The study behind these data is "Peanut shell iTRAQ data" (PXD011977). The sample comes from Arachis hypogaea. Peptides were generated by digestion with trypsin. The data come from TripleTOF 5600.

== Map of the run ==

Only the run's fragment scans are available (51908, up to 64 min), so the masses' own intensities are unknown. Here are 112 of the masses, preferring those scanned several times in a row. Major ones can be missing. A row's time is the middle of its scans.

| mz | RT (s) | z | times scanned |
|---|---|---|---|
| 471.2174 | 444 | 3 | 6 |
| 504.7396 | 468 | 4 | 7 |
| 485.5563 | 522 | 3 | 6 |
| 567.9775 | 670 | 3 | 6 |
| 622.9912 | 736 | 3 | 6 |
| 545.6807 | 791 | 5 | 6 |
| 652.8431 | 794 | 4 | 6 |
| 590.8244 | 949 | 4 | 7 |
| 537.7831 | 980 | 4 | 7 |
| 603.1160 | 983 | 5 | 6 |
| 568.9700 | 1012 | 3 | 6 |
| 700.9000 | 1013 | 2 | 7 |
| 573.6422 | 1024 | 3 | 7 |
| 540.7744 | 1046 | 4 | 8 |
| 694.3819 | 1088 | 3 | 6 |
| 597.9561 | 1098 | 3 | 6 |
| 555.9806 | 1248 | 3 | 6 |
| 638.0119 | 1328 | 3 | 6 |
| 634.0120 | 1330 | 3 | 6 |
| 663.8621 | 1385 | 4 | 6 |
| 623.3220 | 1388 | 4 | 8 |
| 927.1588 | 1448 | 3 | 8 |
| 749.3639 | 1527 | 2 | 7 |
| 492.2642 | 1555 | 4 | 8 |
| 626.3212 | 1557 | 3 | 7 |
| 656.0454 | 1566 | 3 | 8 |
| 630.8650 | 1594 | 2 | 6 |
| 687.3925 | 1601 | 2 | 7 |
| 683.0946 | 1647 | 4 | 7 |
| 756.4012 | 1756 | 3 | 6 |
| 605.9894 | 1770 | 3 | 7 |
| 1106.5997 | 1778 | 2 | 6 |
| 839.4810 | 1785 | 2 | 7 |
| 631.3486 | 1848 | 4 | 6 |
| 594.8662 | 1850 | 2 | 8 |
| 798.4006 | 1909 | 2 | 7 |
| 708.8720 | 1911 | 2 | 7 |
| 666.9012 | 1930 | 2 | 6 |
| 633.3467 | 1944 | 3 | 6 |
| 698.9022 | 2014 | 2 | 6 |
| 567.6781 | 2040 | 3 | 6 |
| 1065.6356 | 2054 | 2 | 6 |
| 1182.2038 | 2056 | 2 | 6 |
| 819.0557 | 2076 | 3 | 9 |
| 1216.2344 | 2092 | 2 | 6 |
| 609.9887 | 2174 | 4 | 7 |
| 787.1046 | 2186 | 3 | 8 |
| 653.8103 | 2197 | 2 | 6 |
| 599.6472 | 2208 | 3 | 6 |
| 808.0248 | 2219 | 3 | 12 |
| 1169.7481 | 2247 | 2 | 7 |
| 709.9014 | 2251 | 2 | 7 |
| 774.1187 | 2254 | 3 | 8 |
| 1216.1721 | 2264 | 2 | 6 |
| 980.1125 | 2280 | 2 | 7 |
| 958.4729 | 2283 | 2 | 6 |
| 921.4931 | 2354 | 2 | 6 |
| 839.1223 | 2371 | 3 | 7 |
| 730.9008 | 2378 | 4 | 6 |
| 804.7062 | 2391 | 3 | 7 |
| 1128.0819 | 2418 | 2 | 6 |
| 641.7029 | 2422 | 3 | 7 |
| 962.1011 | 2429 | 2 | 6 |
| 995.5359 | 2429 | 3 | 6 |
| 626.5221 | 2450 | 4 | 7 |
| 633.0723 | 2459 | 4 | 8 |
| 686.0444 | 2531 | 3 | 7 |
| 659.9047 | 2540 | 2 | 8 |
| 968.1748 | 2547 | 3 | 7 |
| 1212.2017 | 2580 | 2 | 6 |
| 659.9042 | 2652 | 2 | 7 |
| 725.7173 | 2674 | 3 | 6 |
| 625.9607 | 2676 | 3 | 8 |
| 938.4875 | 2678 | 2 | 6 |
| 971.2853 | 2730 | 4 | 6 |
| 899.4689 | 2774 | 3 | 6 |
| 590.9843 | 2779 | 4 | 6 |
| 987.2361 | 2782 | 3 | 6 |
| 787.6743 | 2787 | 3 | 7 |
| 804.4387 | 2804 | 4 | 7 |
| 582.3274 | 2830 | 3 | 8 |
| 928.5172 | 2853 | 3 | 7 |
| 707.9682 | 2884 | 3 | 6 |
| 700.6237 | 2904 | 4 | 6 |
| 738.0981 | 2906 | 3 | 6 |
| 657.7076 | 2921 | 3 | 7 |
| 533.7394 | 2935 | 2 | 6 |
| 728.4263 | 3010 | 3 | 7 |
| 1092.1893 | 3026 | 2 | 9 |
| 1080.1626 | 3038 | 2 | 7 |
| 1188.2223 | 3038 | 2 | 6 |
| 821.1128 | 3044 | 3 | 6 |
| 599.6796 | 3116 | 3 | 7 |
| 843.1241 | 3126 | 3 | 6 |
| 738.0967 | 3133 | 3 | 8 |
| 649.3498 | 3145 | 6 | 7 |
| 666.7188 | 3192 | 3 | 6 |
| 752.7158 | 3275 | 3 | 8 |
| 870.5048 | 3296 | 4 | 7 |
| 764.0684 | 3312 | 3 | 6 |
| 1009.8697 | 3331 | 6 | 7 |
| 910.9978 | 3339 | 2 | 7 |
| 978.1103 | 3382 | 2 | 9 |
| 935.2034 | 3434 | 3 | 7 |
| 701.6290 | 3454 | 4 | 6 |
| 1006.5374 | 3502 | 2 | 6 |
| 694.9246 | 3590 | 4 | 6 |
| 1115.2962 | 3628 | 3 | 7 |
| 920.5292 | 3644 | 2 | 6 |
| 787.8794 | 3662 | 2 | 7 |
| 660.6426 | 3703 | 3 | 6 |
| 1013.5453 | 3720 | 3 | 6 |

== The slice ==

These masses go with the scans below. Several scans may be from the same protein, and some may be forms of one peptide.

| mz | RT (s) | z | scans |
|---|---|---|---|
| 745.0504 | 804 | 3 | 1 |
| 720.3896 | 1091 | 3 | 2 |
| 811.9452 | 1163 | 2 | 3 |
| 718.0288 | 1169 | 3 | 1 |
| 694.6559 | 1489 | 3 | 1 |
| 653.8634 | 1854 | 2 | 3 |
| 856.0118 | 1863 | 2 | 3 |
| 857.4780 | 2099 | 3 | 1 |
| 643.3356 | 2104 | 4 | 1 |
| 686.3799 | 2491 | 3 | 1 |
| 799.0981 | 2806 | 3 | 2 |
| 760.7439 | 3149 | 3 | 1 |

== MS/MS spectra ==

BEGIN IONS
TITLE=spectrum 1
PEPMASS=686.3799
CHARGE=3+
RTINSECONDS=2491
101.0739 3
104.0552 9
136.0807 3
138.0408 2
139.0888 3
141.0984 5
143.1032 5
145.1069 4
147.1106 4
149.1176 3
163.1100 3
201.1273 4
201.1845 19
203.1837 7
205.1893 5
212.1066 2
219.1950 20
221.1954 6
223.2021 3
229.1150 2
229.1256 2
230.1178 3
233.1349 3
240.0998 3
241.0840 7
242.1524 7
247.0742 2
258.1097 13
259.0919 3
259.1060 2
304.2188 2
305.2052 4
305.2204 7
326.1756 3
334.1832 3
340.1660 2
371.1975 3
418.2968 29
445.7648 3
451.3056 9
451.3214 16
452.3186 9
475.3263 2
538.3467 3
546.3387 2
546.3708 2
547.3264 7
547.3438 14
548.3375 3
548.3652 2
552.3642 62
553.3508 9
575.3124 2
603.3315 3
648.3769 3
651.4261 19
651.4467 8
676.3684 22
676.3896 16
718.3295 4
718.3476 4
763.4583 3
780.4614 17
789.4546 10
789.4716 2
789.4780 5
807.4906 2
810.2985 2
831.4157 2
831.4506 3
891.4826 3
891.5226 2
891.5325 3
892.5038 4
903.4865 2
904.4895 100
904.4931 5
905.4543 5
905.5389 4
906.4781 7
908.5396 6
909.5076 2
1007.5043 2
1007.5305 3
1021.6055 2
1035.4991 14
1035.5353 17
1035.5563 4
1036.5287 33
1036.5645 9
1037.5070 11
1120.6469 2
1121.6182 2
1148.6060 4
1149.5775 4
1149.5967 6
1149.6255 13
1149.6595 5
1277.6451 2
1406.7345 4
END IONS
Top candidate: no reliable match

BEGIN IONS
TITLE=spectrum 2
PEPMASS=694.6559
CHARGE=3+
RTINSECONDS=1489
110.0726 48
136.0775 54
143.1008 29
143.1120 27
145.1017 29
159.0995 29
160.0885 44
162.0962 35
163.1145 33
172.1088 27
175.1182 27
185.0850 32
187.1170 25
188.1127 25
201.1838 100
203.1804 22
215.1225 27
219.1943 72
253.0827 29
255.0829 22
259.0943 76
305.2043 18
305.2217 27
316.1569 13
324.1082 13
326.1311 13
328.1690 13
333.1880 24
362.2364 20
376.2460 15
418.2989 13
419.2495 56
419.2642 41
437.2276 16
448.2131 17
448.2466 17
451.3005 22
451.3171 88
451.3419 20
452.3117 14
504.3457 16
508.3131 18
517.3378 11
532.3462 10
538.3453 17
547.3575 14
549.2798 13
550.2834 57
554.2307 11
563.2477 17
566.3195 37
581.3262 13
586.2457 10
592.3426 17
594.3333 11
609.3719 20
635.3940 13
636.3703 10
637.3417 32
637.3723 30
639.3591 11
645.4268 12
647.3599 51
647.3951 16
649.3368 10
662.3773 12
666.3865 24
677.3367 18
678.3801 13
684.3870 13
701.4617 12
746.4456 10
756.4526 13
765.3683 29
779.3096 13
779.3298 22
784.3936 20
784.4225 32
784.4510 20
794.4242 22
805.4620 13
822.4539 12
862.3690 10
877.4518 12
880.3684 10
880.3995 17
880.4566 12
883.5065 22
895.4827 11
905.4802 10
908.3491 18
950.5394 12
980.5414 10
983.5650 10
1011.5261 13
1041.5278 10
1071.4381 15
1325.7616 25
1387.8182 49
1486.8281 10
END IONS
Top candidate: [iTRAQ8plex]-NFAFVQYESEDDASR (firm)
Source protein: RRM domain-containing protein (Ahy_A09g042456, A0A445BFZ2)
Labelled peaks:
136.0775 immonium Y
175.1182 y_1
316.1569 y_3-NH3
333.1880 y_3
419.2495 b_1
448.2131 y_4
563.2477 y_5
566.3195 b_2
609.3719 a_3
637.3723 b_3
779.3096 y_7
784.4225 b_4
883.5065 b_5
908.3491 y_8
1071.4381 y_9

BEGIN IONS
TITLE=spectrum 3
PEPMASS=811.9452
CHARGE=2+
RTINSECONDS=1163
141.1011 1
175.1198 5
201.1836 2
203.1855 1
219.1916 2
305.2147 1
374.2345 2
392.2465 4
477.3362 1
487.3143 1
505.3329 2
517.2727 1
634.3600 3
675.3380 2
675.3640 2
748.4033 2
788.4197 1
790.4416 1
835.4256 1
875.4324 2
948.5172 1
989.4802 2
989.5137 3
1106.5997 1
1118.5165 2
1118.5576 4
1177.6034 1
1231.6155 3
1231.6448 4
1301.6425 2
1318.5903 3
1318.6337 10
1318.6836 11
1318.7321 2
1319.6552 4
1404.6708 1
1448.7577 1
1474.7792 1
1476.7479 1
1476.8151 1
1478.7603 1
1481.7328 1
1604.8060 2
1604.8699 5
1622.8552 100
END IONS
Top candidate: [iTRAQ8plex]-SLENSLSAAAAER (firm)
Source protein: WIT1/2 N-terminal helical bundle domain-containing protein (Ahy_A03g016214, A0A445E2K3)
Labelled peaks:
175.1198 y_1
305.2147 tag ion
392.2465 b_1
477.3362 a_2
487.3143 b_2-H2O
505.3329 b_2
517.2727 y_5
634.3600 b_3
675.3380 y_7
748.4033 b_4
788.4197 y_8
948.5172 b_6
989.5137 y_10
1106.5997 b_8
1118.5576 y_11
1231.6155 y_12
1231.6448 b_10-NH3
1448.7577 b_12
1622.8552 p

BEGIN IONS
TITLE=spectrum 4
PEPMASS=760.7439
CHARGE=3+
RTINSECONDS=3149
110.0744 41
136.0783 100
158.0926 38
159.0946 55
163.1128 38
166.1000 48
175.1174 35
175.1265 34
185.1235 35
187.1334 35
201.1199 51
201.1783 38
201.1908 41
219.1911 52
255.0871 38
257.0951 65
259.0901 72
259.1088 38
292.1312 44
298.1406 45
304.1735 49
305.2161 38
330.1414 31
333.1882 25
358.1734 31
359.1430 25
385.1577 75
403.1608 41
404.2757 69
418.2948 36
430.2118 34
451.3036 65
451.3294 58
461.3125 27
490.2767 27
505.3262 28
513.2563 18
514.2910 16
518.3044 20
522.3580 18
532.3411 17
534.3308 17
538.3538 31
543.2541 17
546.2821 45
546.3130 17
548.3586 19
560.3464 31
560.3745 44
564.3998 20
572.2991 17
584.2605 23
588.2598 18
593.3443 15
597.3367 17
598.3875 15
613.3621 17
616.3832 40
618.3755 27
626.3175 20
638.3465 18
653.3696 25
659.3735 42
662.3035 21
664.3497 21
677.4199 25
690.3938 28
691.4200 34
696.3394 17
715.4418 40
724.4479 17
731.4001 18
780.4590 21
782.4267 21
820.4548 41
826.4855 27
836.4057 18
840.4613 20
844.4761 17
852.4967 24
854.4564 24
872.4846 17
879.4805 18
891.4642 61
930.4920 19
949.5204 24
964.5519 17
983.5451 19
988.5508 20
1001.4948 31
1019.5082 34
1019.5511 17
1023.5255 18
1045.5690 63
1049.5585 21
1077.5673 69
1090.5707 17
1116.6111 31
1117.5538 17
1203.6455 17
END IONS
Top candidate: [iTRAQ8plex]-VGVMEEQLAQMTIGASGVR (good)
Source protein: PB1 domain-containing protein (Ahy_B05g075192, A0A444Z0P5)
Labelled peaks:
158.0926 y_1-NH3
175.1174 y_1
404.2757 b_1
560.3745 b_3
659.3735 y_7
691.4200 b_4
820.4548 b_5
891.4642 y_9
1049.5585 a_7
1077.5673 b_7
1090.5707 y_11
1203.6455 y_12

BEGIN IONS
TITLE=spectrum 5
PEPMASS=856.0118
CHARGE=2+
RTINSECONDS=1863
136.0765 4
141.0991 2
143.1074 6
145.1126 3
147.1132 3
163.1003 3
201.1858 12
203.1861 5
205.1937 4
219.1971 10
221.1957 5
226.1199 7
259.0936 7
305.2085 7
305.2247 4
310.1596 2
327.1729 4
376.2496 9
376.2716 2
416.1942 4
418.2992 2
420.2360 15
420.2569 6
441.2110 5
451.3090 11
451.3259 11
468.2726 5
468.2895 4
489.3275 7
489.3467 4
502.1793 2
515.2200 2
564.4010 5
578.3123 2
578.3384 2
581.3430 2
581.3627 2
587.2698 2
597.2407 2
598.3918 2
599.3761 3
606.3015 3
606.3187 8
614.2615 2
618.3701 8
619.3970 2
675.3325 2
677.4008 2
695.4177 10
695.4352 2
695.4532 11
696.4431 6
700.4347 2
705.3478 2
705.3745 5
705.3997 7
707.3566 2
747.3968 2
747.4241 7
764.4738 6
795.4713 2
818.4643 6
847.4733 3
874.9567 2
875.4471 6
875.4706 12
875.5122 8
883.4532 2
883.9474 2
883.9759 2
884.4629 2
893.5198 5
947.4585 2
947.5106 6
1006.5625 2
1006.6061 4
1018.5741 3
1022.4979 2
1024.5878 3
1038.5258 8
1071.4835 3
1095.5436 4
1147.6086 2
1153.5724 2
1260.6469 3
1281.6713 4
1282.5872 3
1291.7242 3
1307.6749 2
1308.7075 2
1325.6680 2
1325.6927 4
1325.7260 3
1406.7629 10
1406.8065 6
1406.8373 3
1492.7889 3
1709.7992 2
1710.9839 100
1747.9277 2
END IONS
Top candidate: [iTRAQ8plex]-DWVIEAELK[iTRAQ8plex] (firm)
Source protein: Bacterial surface antigen (D15) domain-containing protein (Ahy_A07g031825, A0A445C564)
Labelled peaks:
420.2360 b_1
451.3259 y_1
564.4010 y_2
606.3187 b_2
677.4008 a_3
705.3997 b_3
764.4738 y_4
818.4643 b_4
847.4733 p-NH3++
875.5122 y_5-H2O
893.5198 y_5
947.5106 b_5
1006.6061 y_6
1147.6086 b_7
1710.9839 p

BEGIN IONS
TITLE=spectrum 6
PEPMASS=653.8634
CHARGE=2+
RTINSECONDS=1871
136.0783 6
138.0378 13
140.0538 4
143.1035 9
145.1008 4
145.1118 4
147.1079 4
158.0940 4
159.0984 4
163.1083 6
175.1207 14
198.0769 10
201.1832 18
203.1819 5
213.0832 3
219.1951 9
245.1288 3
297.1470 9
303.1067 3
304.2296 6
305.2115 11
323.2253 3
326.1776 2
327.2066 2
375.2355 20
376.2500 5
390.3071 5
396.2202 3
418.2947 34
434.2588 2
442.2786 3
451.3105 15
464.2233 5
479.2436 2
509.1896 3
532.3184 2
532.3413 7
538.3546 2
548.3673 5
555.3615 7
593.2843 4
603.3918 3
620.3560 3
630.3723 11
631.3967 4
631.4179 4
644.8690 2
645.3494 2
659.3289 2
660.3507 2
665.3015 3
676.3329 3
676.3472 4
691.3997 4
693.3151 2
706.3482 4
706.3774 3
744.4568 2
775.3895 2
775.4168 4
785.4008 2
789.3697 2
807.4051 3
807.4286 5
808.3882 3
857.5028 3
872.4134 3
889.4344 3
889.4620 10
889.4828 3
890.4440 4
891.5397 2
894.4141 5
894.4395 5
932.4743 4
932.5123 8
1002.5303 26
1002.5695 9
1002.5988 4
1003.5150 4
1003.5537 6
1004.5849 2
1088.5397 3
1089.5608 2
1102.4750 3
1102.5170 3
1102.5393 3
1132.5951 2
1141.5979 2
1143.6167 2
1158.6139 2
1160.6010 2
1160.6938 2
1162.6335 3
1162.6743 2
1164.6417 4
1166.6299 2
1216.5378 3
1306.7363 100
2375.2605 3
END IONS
Top candidate: [iTRAQ8plex]-LNVWDLSR (tentative)
Source protein: HMA domain-containing protein (Ahy_A03g016412, A0A445E352), if the peptide is right
Labelled peaks:
158.0940 y_1-NH3
175.1207 y_1
245.1288 y_2-NH3
375.2355 y_3
390.3071 a_1
418.2947 b_1
532.3413 b_2
631.4179 b_3
644.8690 p-H2O++
645.3494 p-NH3++
659.3289 y_5-NH3
676.3472 y_5
775.4168 y_6
872.4134 y_7-NH3
889.4620 y_7
932.5123 b_5

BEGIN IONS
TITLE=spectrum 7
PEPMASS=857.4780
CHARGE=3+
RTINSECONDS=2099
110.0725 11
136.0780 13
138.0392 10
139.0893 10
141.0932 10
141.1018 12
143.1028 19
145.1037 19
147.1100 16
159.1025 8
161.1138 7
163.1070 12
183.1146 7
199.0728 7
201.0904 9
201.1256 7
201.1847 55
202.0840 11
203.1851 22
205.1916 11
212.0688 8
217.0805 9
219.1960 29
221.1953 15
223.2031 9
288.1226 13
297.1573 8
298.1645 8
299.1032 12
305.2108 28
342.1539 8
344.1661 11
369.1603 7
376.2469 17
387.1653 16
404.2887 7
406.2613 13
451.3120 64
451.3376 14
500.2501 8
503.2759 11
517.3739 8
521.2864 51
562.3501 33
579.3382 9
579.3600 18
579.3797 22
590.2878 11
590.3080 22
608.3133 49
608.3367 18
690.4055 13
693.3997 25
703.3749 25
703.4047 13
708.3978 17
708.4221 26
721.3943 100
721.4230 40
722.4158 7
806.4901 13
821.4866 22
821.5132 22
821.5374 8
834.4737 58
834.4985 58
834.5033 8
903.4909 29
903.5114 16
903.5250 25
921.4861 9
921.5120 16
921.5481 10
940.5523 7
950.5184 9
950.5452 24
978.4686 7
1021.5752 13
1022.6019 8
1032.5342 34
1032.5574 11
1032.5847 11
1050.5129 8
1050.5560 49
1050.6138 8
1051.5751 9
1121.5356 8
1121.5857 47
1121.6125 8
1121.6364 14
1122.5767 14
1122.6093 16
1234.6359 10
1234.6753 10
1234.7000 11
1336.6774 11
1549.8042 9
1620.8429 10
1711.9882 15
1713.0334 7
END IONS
Top candidate: [iTRAQ8plex]-TDSLLSEALSNNAELEQK[iTRAQ8plex] (firm)
Source protein: WIT1/2 N-terminal helical bundle domain-containing protein (Ahy_A03g016214, A0A445E2K3)
Labelled peaks:
305.2108 tag ion
406.2613 b_1
451.3120 y_1
503.2759 b_2-H2O
521.2864 b_2
562.3501 y_2-NH3
579.3797 y_2
590.3080 b_3-H2O
608.3133 b_3
690.4055 y_3-H2O
703.4047 b_4-H2O
708.4221 y_3
721.3943 b_4
806.4901 a_5
821.5132 y_4
834.4985 b_5
903.5114 b_6-H2O
921.5120 b_6
950.5452 y_5
1021.5752 y_6
1032.5574 b_7-H2O
1050.5560 b_7
1121.6125 b_8
1234.6753 b_9
1336.6774 y_9
1549.8042 b_12
1620.8429 b_13

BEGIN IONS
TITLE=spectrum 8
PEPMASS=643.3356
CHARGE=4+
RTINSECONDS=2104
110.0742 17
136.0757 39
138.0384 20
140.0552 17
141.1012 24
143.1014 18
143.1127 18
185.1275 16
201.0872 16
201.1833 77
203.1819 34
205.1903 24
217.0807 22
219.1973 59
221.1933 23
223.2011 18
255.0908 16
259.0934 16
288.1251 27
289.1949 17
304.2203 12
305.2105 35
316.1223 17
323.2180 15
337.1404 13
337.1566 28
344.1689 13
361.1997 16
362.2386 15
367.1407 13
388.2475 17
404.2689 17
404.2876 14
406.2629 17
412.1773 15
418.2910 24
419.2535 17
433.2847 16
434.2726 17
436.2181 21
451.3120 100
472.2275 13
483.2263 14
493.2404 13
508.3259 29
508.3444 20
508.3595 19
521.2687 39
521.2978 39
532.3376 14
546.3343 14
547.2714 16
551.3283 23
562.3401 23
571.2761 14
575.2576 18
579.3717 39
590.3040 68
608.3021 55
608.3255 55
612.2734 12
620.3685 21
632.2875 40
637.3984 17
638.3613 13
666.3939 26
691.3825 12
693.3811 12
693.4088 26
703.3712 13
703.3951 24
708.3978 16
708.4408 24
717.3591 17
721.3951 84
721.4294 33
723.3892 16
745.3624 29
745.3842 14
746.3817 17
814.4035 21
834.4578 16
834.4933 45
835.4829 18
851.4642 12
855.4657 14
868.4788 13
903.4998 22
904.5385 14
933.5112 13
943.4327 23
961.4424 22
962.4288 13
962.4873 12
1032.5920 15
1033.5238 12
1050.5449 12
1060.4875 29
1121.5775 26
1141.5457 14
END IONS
The same neutral mass as scan 7, in a different charge state and at about the same time. The peaks in common include scan 7's b_1, b_3, b_4, b_5, b_7, y_1 and y_2.
Top candidate: [iTRAQ8plex]-TDSLLSEALSNNAELEQK[iTRAQ8plex] (good)
Source protein: WIT1/2 N-terminal helical bundle domain-containing protein (Ahy_A03g016214, A0A445E2K3)
Labelled peaks:
305.2105 tag ion
316.1223 internal-SNN
406.2629 b_1
451.3120 y_1
562.3401 y_2-NH3
579.3717 y_2
590.3040 b_3-H2O
608.3255 b_3
691.3825 y_3-NH3
703.3951 b_4-H2O
721.3951 b_4
834.4933 b_5
903.4998 b_6-H2O
933.5112 y_5-NH3
1050.5449 b_7
1121.5775 b_8

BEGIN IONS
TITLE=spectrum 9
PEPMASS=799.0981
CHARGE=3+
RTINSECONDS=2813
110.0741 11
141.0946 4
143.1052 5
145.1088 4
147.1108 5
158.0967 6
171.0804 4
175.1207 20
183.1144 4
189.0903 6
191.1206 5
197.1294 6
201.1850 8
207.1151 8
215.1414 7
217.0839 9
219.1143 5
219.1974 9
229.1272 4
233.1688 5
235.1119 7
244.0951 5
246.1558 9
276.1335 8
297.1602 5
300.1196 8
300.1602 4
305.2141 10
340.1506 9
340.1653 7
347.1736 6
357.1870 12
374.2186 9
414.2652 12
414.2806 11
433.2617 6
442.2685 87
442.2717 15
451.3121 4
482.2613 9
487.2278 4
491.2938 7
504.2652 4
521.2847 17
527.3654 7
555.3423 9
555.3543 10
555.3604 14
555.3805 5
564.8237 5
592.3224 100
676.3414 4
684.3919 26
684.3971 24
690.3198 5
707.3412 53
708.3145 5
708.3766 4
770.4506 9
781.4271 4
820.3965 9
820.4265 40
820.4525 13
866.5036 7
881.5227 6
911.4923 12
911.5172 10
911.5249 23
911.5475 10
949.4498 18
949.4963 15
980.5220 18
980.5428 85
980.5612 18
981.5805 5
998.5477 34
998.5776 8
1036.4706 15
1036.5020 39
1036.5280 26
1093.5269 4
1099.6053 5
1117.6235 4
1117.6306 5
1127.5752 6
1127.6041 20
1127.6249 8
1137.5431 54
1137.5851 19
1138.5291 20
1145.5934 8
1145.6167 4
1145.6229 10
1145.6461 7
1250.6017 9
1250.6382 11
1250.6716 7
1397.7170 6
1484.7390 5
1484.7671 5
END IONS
Top candidate: [iTRAQ8plex]-HLENISFLTSELDAFQAR (firm)
Source protein: WIT1/2 N-terminal helical bundle domain-containing protein (Ahy_A03g016214, A0A445E2K3)
Labelled peaks:
110.0741 immonium H
175.1207 y_1
217.0839 internal-SE
219.1143 internal-AF
229.1272 y_2-NH3
244.0951 internal-EN
246.1558 y_2
276.1335 internal-FQ
305.2141 tag ion
347.1736 internal-AFQ
357.1870 y_3-NH3
374.2186 y_3
414.2806 a_1
442.2717 b_1
504.2652 y_4-NH3
521.2847 y_4
527.3654 a_2
555.3543 b_2
592.3224 y_5
684.3971 b_3
690.3198 y_6-NH3
707.3412 y_6
781.4271 b_4-NH3
820.4265 y_7
911.5249 b_5
980.5428 b_6-H2O
998.5477 b_6
1036.5020 y_9
1117.6306 a_7
1127.6249 b_7-H2O
1137.5431 y_10
1145.6229 b_7
1250.6382 y_11
1397.7170 y_12
1484.7390 y_13

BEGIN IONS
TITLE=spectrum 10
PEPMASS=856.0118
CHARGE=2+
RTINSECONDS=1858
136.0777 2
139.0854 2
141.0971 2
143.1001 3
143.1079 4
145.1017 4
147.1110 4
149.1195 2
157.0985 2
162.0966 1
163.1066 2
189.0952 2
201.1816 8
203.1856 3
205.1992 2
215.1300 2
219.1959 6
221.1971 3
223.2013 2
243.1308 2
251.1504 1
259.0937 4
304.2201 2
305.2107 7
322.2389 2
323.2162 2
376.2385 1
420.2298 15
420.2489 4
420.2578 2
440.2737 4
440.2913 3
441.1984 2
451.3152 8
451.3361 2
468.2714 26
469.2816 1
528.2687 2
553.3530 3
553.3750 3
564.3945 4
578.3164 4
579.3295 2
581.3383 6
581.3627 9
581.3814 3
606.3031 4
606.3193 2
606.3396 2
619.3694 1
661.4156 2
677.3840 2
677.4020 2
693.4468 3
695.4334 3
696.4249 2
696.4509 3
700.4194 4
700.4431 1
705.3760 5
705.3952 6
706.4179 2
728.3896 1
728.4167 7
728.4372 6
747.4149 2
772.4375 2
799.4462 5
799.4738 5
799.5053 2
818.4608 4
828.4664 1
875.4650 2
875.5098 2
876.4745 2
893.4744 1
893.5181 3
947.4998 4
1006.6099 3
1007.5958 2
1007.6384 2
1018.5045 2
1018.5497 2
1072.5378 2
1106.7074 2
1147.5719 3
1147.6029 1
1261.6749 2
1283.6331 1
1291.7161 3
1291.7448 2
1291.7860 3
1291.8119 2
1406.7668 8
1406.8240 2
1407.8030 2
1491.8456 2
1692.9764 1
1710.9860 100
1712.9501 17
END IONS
The same precursor as scan 5 and at about the same time. Shared peaks include scan 5's b_3, b_4, b_5, b_7, y_1, y_2, y_5 and y_6.
Top candidate: [iTRAQ8plex]-DWVIEAELK[iTRAQ8plex] (good)
Source protein: Bacterial surface antigen (D15) domain-containing protein (Ahy_A07g031825, A0A445C564)
Labelled peaks:
305.2107 tag ion
451.3152 y_1
553.3530 y_7++
564.3945 y_2
578.3164 a_2
606.3193 b_2
677.3840 a_3
693.4468 y_3
705.3952 b_3
818.4608 b_4
875.5098 y_5-H2O
893.5181 y_5
947.4998 b_5
1006.6099 y_6
1018.5497 b_6
1147.6029 b_7
1291.7448 y_8
1710.9860 p

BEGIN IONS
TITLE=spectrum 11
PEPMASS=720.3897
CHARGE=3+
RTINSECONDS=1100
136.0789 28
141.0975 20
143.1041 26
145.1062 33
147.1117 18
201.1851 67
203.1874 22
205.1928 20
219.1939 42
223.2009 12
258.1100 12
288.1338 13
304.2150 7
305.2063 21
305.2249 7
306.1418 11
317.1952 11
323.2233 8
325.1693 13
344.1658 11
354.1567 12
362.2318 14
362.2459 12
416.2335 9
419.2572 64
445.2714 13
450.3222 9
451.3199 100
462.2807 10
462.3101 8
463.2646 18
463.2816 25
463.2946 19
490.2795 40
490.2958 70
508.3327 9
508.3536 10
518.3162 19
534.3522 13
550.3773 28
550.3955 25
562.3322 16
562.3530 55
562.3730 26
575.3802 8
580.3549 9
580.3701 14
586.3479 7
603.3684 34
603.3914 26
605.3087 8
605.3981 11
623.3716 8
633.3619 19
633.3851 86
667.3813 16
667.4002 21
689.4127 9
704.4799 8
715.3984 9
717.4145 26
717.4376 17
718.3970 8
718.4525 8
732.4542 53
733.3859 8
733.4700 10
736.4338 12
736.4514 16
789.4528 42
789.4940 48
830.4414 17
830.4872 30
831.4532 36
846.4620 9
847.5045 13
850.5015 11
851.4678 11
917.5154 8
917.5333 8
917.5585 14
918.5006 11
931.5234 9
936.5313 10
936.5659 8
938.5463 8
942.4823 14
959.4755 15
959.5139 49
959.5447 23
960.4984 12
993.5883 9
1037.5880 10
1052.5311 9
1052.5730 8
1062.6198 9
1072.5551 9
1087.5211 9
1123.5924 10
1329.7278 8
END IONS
Top candidate: [iTRAQ8plex]-NALNNQLQEYSEK[iTRAQ8plex] (firm)
Source protein: a variant or close relative of WIT1/2 N-terminal helical bundle domain-containing protein (Ahy_A03g016214, A0A445E2K3)
Labelled peaks:
419.2572 b_1
451.3199 y_1
490.2958 b_2
562.3530 y_2-H2O
575.3802 a_3
580.3549 y_2
586.3479 b_3-NH3
603.3684 b_3
667.4002 y_3
717.4145 b_4
830.4414 y_4
831.4532 b_5
931.5234 a_6
942.4823 b_6-NH3
959.4755 y_5
959.5139 b_6
1329.7278 b_9
Probably co-isolated: [iTRAQ8plex]-GTVAVGFTANSDGEVK[iTRAQ8plex], 3+, precursor 720.73. Ions: b_2 463.2816, b_4 633.3851, b_5 732.4542, y_5 851.4678, b_8 1037.5880

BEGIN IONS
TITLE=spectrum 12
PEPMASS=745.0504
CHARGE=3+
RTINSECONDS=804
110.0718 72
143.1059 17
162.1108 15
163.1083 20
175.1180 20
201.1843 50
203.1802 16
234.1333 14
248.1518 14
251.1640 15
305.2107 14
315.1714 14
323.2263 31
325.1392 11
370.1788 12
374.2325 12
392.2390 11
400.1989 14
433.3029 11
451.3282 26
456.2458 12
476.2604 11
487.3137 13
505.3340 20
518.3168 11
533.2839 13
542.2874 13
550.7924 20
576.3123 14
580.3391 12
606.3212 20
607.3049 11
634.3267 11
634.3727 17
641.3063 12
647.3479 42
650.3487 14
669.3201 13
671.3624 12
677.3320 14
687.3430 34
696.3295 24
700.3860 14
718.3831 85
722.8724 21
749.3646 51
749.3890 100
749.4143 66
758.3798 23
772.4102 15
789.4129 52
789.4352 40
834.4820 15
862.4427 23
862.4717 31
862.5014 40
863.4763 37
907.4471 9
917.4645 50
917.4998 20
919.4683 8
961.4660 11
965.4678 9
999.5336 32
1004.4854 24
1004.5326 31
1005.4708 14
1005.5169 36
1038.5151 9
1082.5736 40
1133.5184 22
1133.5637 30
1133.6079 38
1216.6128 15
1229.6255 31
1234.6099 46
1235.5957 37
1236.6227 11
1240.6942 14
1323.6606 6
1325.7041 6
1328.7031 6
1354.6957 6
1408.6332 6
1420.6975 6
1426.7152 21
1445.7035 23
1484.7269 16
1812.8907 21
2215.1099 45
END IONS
Top candidate: [iTRAQ8plex]-SLEDLHTESGAAAATATQR (firm)
Source protein: WIT1/2 N-terminal helical bundle domain-containing protein (Ahy_A03g016214, A0A445E2K3)
Labelled peaks:
110.0718 immonium H
175.1180 y_1
305.2107 tag ion
315.1714 y_6-H2O++
392.2390 b_1
487.3137 b_2-H2O
505.3340 b_2
550.7924 b_7++
576.3123 y_5
606.3212 b_8-H2O++
634.3727 b_3
647.3479 y_6
677.3320 y_14-H2O++
687.3430 b_10++
700.3860 y_7-H2O
718.3831 y_7
722.8724 b_11++
749.3890 b_4
758.3798 b_12++
772.4102 y_8-NH3
789.4129 y_8
834.4820 a_5
862.4717 b_5
917.4645 y_10
999.5336 b_6
1082.5736 b_7-H2O
1133.5637 y_12
1216.6128 y_13-H2O
1229.6255 b_8
1234.6099 y_13
1426.7152 b_11-H2O
1484.7269 y_15

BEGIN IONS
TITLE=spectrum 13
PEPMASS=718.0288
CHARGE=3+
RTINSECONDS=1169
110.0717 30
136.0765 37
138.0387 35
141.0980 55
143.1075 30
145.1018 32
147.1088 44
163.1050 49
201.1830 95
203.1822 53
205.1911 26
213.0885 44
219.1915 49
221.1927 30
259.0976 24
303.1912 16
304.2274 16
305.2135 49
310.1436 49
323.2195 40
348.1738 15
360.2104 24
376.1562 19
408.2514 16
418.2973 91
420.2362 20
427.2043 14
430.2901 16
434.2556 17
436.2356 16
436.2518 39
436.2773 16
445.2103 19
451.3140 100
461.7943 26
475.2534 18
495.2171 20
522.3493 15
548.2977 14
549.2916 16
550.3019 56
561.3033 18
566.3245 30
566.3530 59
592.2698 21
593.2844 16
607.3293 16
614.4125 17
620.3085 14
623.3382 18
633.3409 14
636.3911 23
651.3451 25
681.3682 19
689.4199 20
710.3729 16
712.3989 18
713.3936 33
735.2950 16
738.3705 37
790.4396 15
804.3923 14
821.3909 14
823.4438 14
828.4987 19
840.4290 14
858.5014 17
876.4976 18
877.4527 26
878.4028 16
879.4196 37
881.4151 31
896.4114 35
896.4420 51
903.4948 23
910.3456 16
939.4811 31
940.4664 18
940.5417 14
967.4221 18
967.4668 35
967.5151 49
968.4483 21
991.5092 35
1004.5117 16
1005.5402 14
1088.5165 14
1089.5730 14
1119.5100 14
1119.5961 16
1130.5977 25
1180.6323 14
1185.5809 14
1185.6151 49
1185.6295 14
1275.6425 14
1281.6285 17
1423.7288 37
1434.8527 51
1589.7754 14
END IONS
Top candidate: [iTRAQ8plex]-MNTSTGAPPDYFDK[iTRAQ8plex] (firm)
Source protein: 4-alpha-glucanotransferase (Ahy_B06g083622, A0A444YQ95)
Labelled peaks:
136.0765 immonium Y
305.2135 tag ion
408.2514 a_1
436.2518 b_1
451.3140 y_1
550.3019 b_2
566.3530 y_2
620.3085 y_8-NH3++
623.3382 a_3
633.3409 b_3-H2O
651.3451 b_3
735.2950 internal-PPDYFD
738.3705 b_4
879.4196 b_6-NH3
896.4420 b_6
939.4811 a_7
967.4668 b_7
991.5092 y_5
1185.6151 y_7

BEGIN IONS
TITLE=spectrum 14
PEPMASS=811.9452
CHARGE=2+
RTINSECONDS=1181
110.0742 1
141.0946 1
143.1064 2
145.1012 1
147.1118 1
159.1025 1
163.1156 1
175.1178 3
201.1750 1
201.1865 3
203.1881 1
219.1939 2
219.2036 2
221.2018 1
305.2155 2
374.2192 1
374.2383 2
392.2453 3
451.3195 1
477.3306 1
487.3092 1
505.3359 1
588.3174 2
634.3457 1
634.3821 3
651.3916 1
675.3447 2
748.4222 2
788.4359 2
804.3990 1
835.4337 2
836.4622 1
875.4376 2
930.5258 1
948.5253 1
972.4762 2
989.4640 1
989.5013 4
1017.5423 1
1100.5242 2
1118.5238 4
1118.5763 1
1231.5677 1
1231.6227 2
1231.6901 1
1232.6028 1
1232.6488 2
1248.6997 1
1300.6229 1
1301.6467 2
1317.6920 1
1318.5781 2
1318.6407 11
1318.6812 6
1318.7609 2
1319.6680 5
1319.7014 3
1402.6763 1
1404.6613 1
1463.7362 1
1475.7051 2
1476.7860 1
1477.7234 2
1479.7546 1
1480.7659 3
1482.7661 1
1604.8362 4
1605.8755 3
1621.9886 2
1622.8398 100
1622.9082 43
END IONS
Same precursor as scan 3 and at about the same time. Recurring here: that scan's b_1, b_2, b_6, y_1, y_7, y_8, y_10 and y_12.
Top candidate: [iTRAQ8plex]-SLENSLSAAAAER (firm)
Source protein: WIT1/2 N-terminal helical bundle domain-containing protein (Ahy_A03g016214, A0A445E2K3)
Labelled peaks:
175.1178 y_1
305.2155 tag ion
392.2453 b_1
477.3306 a_2
487.3092 b_2-H2O
505.3359 b_2
588.3174 y_6
634.3821 b_3
675.3447 y_7
748.4222 b_4
788.4359 y_8
835.4337 b_5
930.5258 b_6-H2O
948.5253 b_6
972.4762 y_10-NH3
989.5013 y_10
1017.5423 b_7-H2O
1100.5242 y_11-H2O
1118.5238 y_11
1231.6227 y_12
1319.7014 b_11

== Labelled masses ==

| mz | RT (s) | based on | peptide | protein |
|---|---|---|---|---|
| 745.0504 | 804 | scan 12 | [iTRAQ8plex]-SLEDLHTESGAAAATATQR | WIT1/2 N-terminal helical bundle domain-containing protein (A0A445E2K3) |
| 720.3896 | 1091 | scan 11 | [iTRAQ8plex]-NALNNQLQEYSEK[iTRAQ8plex] | a variant or close relative of WIT1/2 N-terminal helical bundle domain-containing protein (A0A445E2K3) |
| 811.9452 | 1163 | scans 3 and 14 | [iTRAQ8plex]-SLENSLSAAAAER | WIT1/2 N-terminal helical bundle domain-containing protein (A0A445E2K3) |
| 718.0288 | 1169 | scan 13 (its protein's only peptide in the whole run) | [iTRAQ8plex]-MNTSTGAPPDYFDK[iTRAQ8plex] | 4-alpha-glucanotransferase (A0A444YQ95) (rests on one peptide) |
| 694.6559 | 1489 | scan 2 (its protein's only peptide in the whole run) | [iTRAQ8plex]-NFAFVQYESEDDASR | RRM domain-containing protein (A0A445BFZ2) (rests on one peptide) |
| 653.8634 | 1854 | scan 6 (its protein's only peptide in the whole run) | [iTRAQ8plex]-LNVWDLSR (uncertain) | HMA domain-containing protein (A0A445E352), if the peptide is right (rests on one peptide) |
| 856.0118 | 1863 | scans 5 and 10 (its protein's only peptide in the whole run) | [iTRAQ8plex]-DWVIEAELK[iTRAQ8plex] | Bacterial surface antigen (D15) domain-containing protein (A0A445C564) (rests on one peptide) |
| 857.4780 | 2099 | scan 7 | [iTRAQ8plex]-TDSLLSEALSNNAELEQK[iTRAQ8plex] | WIT1/2 N-terminal helical bundle domain-containing protein (A0A445E2K3) |
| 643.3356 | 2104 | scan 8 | [iTRAQ8plex]-TDSLLSEALSNNAELEQK[iTRAQ8plex] | WIT1/2 N-terminal helical bundle domain-containing protein (A0A445E2K3) |
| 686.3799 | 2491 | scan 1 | unknown | - |
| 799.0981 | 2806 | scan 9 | [iTRAQ8plex]-HLENISFLTSELDAFQAR | WIT1/2 N-terminal helical bundle domain-containing protein (A0A445E2K3) |
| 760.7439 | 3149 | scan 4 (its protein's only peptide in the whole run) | [iTRAQ8plex]-VGVMEEQLAQMTIGASGVR | PB1 domain-containing protein (A0A444Z0P5) (rests on one peptide) |

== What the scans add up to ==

- Scans 3, 7, 8, 9, 11, 12 and 14: 5 peptides of WIT1/2 N-terminal helical bundle domain-containing protein (Ahy_A03g016214, A0A445E2K3) or of its close relatives.